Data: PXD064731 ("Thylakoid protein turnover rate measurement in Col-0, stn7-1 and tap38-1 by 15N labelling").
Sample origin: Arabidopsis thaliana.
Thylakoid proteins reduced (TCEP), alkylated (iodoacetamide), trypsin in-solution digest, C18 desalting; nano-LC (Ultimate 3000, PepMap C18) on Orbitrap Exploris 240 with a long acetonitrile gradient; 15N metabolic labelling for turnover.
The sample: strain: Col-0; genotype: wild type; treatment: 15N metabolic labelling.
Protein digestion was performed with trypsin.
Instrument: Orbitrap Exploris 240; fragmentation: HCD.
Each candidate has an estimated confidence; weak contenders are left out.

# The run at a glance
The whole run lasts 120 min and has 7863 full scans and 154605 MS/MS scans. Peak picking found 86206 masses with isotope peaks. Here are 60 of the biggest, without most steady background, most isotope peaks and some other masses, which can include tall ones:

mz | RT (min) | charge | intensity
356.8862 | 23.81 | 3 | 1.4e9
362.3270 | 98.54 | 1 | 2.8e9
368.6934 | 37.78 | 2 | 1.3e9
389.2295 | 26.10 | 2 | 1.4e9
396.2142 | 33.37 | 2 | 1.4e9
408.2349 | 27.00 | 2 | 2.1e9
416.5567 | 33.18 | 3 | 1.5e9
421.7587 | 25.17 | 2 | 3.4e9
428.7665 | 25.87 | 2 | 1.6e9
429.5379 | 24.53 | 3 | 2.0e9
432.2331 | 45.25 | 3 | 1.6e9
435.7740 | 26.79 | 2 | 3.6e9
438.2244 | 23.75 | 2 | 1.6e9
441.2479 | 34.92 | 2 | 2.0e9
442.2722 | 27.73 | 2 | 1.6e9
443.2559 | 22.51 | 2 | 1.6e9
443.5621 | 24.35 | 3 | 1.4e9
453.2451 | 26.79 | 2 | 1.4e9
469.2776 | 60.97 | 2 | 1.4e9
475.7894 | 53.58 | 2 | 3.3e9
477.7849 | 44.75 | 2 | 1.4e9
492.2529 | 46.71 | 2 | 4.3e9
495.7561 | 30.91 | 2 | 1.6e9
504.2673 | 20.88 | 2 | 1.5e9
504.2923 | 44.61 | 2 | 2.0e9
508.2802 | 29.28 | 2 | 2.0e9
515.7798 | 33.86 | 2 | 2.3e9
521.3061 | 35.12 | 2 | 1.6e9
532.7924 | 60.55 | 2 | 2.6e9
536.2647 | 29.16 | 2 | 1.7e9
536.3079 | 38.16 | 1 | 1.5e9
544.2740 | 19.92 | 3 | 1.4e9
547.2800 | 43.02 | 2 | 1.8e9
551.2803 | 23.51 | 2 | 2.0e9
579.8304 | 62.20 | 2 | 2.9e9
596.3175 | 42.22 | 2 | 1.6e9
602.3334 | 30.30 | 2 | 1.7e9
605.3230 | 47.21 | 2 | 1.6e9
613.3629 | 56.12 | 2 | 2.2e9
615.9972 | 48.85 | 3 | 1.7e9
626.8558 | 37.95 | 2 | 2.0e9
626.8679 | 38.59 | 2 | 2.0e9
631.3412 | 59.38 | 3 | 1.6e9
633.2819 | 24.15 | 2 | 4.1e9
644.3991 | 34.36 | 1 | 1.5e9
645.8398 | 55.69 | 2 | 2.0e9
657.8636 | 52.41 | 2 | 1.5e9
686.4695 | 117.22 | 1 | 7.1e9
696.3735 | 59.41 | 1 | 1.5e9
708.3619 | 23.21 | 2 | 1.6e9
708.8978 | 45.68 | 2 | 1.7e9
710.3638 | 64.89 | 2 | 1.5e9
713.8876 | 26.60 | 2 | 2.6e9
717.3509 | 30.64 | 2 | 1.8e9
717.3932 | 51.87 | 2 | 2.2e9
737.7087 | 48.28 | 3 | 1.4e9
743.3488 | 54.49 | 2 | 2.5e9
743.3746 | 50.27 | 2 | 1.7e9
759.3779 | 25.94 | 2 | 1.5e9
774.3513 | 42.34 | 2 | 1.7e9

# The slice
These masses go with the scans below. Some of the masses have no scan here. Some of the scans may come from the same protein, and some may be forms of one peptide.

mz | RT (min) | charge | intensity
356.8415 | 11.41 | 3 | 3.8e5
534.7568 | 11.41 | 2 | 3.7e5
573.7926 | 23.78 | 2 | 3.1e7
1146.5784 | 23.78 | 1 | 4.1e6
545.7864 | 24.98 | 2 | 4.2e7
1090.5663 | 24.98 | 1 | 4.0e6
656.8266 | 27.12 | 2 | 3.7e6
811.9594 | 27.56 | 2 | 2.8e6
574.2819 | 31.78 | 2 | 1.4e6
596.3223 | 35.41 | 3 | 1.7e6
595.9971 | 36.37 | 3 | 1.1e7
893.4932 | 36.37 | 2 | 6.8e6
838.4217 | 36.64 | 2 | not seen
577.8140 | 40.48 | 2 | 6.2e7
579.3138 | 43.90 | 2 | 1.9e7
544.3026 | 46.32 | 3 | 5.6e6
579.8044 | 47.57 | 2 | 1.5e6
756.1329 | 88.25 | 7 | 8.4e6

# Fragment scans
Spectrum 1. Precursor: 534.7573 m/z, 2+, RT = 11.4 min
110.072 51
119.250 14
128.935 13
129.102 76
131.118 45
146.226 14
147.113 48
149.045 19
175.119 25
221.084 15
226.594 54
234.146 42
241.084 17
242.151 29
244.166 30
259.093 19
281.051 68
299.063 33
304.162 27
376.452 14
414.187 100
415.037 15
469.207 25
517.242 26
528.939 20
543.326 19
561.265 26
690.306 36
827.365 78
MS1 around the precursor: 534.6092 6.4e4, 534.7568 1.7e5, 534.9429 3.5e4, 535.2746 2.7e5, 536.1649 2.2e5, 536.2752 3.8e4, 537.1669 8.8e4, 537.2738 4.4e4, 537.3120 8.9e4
Top hit: LQHEQEER [secure, 99%]
Source protein: MAR-binding filament-like protein 1 (MFP1, Q9LW85)
Labelled peaks: 175.119 [y1], 304.162 [y2], 561.265 [y4], 690.306 [y5], 827.365 [y6], 414.187 [y6^2], 242.151 [b2], 469.207 [y7-18^2], 110.072 [immonium H]

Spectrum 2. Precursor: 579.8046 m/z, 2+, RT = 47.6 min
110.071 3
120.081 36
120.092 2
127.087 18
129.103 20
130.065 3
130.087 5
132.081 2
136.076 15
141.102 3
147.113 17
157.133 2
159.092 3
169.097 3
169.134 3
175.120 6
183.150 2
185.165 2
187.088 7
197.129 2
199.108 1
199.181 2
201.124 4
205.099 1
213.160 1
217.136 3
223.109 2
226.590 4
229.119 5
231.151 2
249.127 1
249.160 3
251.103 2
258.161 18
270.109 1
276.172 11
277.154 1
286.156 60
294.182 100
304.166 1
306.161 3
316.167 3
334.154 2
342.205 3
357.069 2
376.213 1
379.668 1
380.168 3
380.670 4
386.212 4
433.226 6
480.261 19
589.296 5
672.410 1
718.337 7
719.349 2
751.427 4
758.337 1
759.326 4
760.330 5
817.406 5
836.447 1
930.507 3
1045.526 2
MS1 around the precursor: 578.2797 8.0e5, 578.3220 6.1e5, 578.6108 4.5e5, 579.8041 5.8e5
Top hit: LDLVEGLQ[+0.9840]DR [favoured, 80%]
Source protein: MAR-binding filament-like protein 1 (MFP1, Q9LW85), if the peptide is right
Labelled peaks: 175.120 [y1], 589.296 [y5], 718.337 [y6], 817.406 [y7], 930.507 [y8], 1045.526 [y9], 229.119 [b2], 342.205 [b3], 201.124 [a2]

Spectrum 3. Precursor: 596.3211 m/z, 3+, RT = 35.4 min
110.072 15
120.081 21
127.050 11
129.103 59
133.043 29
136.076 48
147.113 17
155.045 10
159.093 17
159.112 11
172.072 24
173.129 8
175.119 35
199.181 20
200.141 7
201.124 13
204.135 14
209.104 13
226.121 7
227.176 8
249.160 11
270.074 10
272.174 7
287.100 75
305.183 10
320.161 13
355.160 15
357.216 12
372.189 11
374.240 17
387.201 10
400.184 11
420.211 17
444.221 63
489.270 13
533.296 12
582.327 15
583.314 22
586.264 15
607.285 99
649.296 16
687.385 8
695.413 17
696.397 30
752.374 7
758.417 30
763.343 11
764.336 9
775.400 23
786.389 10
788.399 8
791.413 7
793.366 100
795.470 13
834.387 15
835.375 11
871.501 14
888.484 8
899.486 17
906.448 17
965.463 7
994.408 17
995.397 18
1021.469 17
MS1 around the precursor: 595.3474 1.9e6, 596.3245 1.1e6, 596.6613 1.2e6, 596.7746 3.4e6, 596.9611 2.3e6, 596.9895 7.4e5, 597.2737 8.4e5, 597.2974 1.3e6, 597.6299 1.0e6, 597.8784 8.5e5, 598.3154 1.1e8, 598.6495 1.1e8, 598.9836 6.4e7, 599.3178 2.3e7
Top hit: AKEEQLSLINQLN[+0.9840]SAK [probable, 90%]
Source protein: MAR-binding filament-like protein 1 (MFP1, Q9LW85)
Labelled peaks: 147.113 [y1], 305.183 [y3], 420.211 [y4], 533.296 [y5], 775.400 [y7], 888.484 [y8], 200.141 [b2], 899.486 [b8], 129.103 [y1-18], 201.124 [y2-17]

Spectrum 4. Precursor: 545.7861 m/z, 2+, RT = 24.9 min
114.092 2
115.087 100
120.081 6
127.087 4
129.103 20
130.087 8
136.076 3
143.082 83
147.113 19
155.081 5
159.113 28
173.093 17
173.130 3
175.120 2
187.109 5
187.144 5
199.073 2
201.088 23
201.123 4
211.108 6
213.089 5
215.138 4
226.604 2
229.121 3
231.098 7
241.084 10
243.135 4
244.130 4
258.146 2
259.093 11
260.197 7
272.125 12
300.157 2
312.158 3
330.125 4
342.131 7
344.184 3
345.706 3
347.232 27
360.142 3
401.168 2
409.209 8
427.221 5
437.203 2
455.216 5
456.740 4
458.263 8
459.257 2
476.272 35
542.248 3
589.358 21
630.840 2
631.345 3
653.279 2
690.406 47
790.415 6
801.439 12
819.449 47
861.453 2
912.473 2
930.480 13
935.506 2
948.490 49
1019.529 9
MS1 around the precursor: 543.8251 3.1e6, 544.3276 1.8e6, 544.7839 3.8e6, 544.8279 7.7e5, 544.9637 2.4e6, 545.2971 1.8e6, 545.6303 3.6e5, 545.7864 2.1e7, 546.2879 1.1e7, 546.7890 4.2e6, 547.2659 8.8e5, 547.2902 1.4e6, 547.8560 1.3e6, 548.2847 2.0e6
Top hit: AAEETIESLK [secure, 99%]
Source protein: MAR-binding filament-like protein 1 (MFP1, Q9LW85)
Labelled peaks: 147.113 [y1], 260.197 [y2], 347.232 [y3], 476.272 [y4], 589.358 [y5], 690.406 [y6], 345.706 [y6^2], 819.449 [y7], 948.490 [y8], 1019.529 [y9], 143.082 [b2], 272.125 [b3], 401.168 [b4], 129.103 [y1-18], 130.087 [y1-17], 458.263 [y4-18], 801.439 [y7-18], 930.480 [y8-18], 115.087 [a2], 244.130 [a3], 173.093 [internal AE-28], 173.130 [internal SL-28], 187.144 [internal TI-28], 201.088 [internal AE], 201.123 [internal SL], 213.089 [internal ET-18], 215.138 [internal TI], 231.098 [internal ET], 241.084 [internal EE-18], 243.135 [internal IE], 259.093 [internal EE], 342.131 [internal EET-18], 344.184 [internal ETI], 360.142 [internal EET]

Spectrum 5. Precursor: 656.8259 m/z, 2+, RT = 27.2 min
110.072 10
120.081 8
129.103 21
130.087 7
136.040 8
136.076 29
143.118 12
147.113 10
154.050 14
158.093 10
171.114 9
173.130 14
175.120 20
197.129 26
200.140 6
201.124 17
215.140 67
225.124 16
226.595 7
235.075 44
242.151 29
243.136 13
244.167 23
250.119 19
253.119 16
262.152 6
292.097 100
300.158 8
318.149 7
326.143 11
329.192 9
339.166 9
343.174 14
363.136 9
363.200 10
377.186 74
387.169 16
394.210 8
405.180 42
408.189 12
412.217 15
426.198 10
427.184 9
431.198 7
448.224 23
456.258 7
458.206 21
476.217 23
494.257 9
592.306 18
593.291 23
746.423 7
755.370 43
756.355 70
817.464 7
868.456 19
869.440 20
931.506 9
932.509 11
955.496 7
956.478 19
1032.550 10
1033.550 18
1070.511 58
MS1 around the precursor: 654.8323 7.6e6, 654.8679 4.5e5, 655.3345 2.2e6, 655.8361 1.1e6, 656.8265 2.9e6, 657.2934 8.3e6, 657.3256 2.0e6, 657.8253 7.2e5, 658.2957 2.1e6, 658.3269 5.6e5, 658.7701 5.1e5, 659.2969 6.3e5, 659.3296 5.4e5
Top hit: ELNSIYTQ[+0.9840]TSR [probable, 95%]
Source protein: MAR-binding filament-like protein 1 (MFP1, Q9LW85)
Labelled peaks: 175.120 [y1], 262.152 [y2], 363.200 [y3], 593.291 [y5], 756.355 [y6], 869.440 [y7], 956.478 [y8], 1070.511 [y9], 592.306 [y10^2], 243.136 [b2], 158.093 [y1-17], 225.124 [b2-18], 339.166 [b3-18], 426.198 [b4-18], 427.184 [b4-17], 215.140 [a2], 136.076 [immonium Y]

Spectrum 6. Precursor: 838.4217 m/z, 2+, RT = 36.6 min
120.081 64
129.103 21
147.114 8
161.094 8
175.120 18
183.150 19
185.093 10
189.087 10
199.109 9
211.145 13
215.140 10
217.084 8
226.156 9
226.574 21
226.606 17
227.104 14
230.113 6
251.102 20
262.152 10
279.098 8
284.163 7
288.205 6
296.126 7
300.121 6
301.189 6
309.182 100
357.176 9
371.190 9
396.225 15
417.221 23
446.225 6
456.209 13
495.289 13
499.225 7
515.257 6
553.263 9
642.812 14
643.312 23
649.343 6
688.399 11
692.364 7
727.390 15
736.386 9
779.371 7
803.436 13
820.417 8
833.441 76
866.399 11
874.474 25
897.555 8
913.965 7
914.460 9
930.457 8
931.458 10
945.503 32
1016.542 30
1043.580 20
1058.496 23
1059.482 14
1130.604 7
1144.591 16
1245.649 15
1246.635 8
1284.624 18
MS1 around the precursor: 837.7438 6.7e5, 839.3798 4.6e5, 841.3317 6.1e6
Top hit: LTSETQAAADAELISR [probable, 90%]
Source protein: MAR-binding filament-like protein 1 (MFP1, Q9LW85)
Labelled peaks: 175.120 [y1], 262.152 [y2], 688.399 [y6], 803.436 [y7], 874.474 [y8], 945.503 [y9], 1016.542 [y10], 1144.591 [y11], 1245.649 [y12], 215.140 [b2], 284.163 [b3-18]

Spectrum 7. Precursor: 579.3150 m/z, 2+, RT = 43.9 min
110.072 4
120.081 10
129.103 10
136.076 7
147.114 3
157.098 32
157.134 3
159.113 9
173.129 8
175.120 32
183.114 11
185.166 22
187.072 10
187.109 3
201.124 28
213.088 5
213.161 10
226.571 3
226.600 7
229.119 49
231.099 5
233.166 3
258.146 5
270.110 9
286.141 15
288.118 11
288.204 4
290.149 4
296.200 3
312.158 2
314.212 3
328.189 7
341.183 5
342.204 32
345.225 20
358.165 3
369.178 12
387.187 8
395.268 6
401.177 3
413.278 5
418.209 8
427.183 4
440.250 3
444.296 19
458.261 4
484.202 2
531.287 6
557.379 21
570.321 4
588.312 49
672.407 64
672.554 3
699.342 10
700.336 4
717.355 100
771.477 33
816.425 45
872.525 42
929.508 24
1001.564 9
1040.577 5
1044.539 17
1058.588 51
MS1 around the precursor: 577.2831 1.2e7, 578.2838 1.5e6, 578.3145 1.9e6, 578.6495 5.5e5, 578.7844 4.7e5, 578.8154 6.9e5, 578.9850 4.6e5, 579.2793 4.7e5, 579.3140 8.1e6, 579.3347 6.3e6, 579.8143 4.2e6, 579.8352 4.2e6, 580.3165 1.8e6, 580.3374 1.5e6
Top hit: LDLVEGLQDR [secure, 99%]
Source protein: MAR-binding filament-like protein 1 (MFP1, Q9LW85)
Labelled peaks: 175.120 [y1], 290.149 [y2], 418.209 [y3], 531.287 [y4], 588.312 [y5], 717.355 [y6], 816.425 [y7], 929.508 [y8], 1044.539 [y9], 229.119 [b2], 342.204 [b3], 570.321 [b5], 401.177 [y3-17], 699.342 [y6-18], 700.336 [y6-17], 201.124 [a2], 314.212 [a3], 185.166 [internal LV-28], 187.072 [internal EG], 213.161 [internal LV], 286.141 [internal VEG], 328.189 [internal DLV]

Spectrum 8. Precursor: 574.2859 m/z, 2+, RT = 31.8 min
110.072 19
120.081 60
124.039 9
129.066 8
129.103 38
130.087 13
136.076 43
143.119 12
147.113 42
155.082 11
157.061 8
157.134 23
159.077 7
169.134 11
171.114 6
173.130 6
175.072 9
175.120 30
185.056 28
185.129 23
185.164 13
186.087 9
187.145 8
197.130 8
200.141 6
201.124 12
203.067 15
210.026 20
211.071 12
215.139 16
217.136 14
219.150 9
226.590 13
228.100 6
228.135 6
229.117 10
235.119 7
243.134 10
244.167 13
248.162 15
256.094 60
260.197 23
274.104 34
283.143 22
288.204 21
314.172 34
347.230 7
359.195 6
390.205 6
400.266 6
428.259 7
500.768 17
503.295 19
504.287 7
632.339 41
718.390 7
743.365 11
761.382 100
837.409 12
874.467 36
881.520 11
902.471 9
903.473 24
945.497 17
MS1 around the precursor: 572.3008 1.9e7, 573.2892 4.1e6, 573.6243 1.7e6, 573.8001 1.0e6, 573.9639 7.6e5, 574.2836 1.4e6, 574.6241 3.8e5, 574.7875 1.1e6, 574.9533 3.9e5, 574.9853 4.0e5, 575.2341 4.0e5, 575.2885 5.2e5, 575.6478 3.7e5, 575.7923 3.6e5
Top hit: N[+0.9840]SAIEELNTR [secure, 98%]
Source protein: MAR-binding filament-like protein 1 (MFP1, Q9LW85)
Labelled peaks: 175.120 [y1], 503.295 [y4], 632.339 [y5], 761.382 [y6], 874.467 [y7], 945.497 [y8], 203.067 [b2], 274.104 [b3], 743.365 [y6-18], 185.056 [b2-18], 256.094 [b3-18], 175.072 [a2], 314.172 [internal AIE]

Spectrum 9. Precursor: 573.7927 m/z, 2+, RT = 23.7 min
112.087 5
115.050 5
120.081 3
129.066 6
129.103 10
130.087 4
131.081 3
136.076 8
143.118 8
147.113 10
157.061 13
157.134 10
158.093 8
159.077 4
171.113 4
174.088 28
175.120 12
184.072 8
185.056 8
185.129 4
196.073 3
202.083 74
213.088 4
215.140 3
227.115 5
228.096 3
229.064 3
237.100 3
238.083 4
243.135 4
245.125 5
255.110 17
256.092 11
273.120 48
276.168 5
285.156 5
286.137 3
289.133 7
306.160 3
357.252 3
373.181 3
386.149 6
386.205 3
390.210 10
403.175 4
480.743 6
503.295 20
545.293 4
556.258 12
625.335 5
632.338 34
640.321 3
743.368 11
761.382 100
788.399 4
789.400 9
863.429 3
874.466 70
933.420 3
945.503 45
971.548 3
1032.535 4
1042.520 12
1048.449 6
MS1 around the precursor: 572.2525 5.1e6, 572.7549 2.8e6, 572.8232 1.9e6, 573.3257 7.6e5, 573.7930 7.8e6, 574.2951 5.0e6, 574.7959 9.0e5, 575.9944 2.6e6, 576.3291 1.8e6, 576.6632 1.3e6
Against scan 8, this peptide measures about 0.99 Da lighter. Shared peaks include that scan's y1, y4, y5, y6, y7 and y8. Shifted by that mass: scan 8's b2 to 202.083, b3 to 273.120.
Top hit: NSAIEELNTR [secure, 99%]
Source protein: MAR-binding filament-like protein 1 (MFP1, Q9LW85)
Labelled peaks: 175.120 [y1], 276.168 [y2], 390.210 [y3], 503.295 [y4], 632.338 [y5], 761.382 [y6], 874.466 [y7], 945.503 [y8], 1032.535 [y9], 202.083 [b2], 273.120 [b3], 386.205 [b4], 158.093 [y1-17], 373.181 [y3-17], 743.368 [y6-18], 184.072 [b2-18], 185.056 [b2-17], 255.110 [b3-18], 256.092 [b3-17], 174.088 [a2], 245.125 [a3], 131.081 [internal SA-28], 157.134 [internal AI-28], 159.077 [internal SA], 185.129 [internal AI], 215.140 [internal IE-28], 243.135 [internal IE], 112.087 [immonium R-17]

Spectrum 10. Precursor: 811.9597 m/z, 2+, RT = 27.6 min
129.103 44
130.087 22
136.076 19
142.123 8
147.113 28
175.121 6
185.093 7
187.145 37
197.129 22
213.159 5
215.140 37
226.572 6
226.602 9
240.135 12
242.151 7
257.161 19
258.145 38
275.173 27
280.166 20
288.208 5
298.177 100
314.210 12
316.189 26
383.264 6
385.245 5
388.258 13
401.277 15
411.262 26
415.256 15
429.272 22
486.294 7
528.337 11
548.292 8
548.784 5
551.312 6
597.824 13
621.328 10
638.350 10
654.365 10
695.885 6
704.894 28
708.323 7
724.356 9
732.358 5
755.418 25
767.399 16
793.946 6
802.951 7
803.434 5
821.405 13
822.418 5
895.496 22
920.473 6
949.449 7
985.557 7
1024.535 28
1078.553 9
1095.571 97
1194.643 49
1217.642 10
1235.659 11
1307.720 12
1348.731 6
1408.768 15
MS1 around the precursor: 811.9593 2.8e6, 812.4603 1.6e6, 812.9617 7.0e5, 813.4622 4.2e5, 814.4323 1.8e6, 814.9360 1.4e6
Top hit: ITTLVAEKESYIQK [secure, 99%]
Source protein: MAR-binding filament-like protein 1 (MFP1, Q9LW85)
Labelled peaks: 147.113 [y1], 275.173 [y2], 388.258 [y3], 551.312 [y4], 638.350 [y5], 767.399 [y6], 895.496 [y7], 1024.535 [y8], 1095.571 [y9], 548.292 [y9^2], 1194.643 [y10], 597.824 [y10^2], 1307.720 [y11], 654.365 [y11^2], 1408.768 [y12], 704.894 [y12^2], 755.418 [y13^2], 215.140 [b2], 316.189 [b3], 429.272 [b4], 528.337 [b5], 985.557 [b9], 1235.659 [b11], 1348.731 [b12], 129.103 [y1-18], 130.087 [y1-17], 257.161 [y2-18], 258.145 [y2-17], 621.328 [y5-17], 1078.553 [y9-17], 695.885 [y12-18^2], 197.129 [b2-18], 298.177 [b3-18], 411.262 [b4-18], 1217.642 [b11-18], 187.145 [a2], 401.277 [a4], 802.951 [precursor-18^2], 803.434 [precursor-17^2], 213.159 [internal LV], 242.151 [internal IQ], 314.210 [internal TLV], 385.245 [internal TLVA], 415.256 [internal TTLV], 136.076 [immonium Y]

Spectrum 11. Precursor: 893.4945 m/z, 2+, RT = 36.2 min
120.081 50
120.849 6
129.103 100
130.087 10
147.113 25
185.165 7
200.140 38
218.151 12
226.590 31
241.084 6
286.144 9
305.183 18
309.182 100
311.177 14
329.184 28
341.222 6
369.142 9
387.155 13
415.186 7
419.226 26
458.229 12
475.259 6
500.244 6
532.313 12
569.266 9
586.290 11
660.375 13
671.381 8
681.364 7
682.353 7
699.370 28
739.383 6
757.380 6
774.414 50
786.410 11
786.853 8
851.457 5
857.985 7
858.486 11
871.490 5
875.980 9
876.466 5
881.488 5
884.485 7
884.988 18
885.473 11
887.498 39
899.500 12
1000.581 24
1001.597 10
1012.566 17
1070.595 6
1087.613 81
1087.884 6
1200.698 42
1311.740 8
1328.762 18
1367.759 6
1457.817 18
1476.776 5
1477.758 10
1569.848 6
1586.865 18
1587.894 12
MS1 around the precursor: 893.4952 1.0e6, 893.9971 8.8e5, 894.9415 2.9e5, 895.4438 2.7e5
Relative to scan 3, this peptide measures about 0.97 Da lighter. Recurring here: that scan's b2, b8, y1 and y3. Shifted by that mass: that scan's y8 to 887.498.
Top hit: AKEEQLSLINQLNSAK [secure, 99%]
Source protein: MAR-binding filament-like protein 1 (MFP1, Q9LW85)
Labelled peaks: 147.113 [y1], 218.151 [y2], 305.183 [y3], 419.226 [y4], 532.313 [y5], 660.375 [y6], 774.414 [y7], 887.498 [y8], 1000.581 [y9], 1087.613 [y10], 1200.698 [y11], 1328.762 [y12], 1457.817 [y13], 1586.865 [y14], 857.985 [y15^2], 200.140 [b2], 329.184 [b3], 458.229 [b4], 586.290 [b5], 699.370 [b6], 786.410 [b7], 899.500 [b8], 1012.566 [b9], 1367.759 [b12], 129.103 [y1-18], 130.087 [y1-17], 757.380 [y7-17], 1070.595 [y10-17], 1311.740 [y12-17], 1569.848 [y14-17], 311.177 [b3-18], 569.266 [b5-17], 681.364 [b6-18], 682.353 [b6-17], 881.488 [b8-18], 871.490 [a8], 884.485 [precursor-18^2], 884.988 [precursor-17^2], 341.222 [internal LIN], 369.142 [internal EEQ-18], 387.155 [internal EEQ], 858.486 [y15^2 iso1]

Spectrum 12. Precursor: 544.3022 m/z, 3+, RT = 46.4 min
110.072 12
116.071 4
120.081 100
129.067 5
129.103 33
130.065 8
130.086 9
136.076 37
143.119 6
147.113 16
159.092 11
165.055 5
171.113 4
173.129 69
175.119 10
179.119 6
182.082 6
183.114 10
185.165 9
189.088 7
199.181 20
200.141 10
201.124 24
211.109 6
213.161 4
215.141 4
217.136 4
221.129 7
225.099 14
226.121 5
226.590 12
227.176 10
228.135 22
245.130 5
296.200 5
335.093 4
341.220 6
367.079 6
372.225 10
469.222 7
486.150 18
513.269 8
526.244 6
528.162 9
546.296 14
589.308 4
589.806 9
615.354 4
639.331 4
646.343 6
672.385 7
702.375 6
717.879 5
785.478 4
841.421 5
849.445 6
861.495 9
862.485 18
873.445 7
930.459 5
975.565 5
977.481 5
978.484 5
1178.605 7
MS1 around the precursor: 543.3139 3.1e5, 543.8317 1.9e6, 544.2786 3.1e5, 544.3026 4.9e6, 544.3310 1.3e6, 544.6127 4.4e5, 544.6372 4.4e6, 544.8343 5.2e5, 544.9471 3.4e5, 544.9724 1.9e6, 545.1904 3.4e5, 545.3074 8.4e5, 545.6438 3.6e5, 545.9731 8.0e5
Top hit: INLLSLELKDSEEK [probable, 90%]
Source protein: MAR-binding filament-like protein 1 (MFP1, Q9LW85)
Labelled peaks: 147.113 [y1], 977.481 [y8], 589.308 [y10^2], 228.135 [b2], 341.220 [b3], 129.103 [y1-18], 130.086 [y1-17], 211.109 [b2-17], 200.141 [a2], 978.484 [y8 iso1]

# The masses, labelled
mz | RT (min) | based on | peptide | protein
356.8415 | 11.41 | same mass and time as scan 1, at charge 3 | LQHEQEER | MFP1
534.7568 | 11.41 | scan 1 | LQHEQEER | MFP1
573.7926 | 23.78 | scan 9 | NSAIEELNTR | MFP1
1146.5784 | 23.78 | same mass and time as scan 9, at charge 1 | NSAIEELNTR | MFP1
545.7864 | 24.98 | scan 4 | AAEETIESLK | MFP1
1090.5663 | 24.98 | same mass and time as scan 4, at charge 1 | AAEETIESLK | MFP1
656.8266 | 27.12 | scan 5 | ELNSIYTQ[+0.9840]TSR | MFP1
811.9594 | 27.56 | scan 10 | ITTLVAEKESYIQK | MFP1
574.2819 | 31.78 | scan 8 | N[+0.9840]SAIEELNTR | MFP1
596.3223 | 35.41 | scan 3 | AKEEQLSLINQLN[+0.9840]SAK | MFP1
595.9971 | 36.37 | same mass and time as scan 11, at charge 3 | AKEEQLSLINQLNSAK | MFP1
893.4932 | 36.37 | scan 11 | AKEEQLSLINQLNSAK | MFP1
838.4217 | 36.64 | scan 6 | LTSETQAAADAELISR | MFP1
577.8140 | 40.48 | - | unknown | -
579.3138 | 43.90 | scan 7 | LDLVEGLQDR | MFP1
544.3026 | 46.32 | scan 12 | INLLSLELKDSEEK | MFP1
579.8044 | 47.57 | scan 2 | LDLVEGLQ[+0.9840]DR (uncertain) | MFP1, if the peptide is right
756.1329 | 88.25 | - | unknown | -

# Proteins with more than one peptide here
- Scans 1, 3, 4, 5, 6, 7, 8, 9, 10, 11 and 12: 9 peptides of MAR-binding filament-like protein 1 (MFP1, Q9LW85). These scans cover residues 153-162, 183-190, 197-212, 261-284, 301-311, 338-361 and 374-389 of its 726 residues. Scan 2 may belong here too.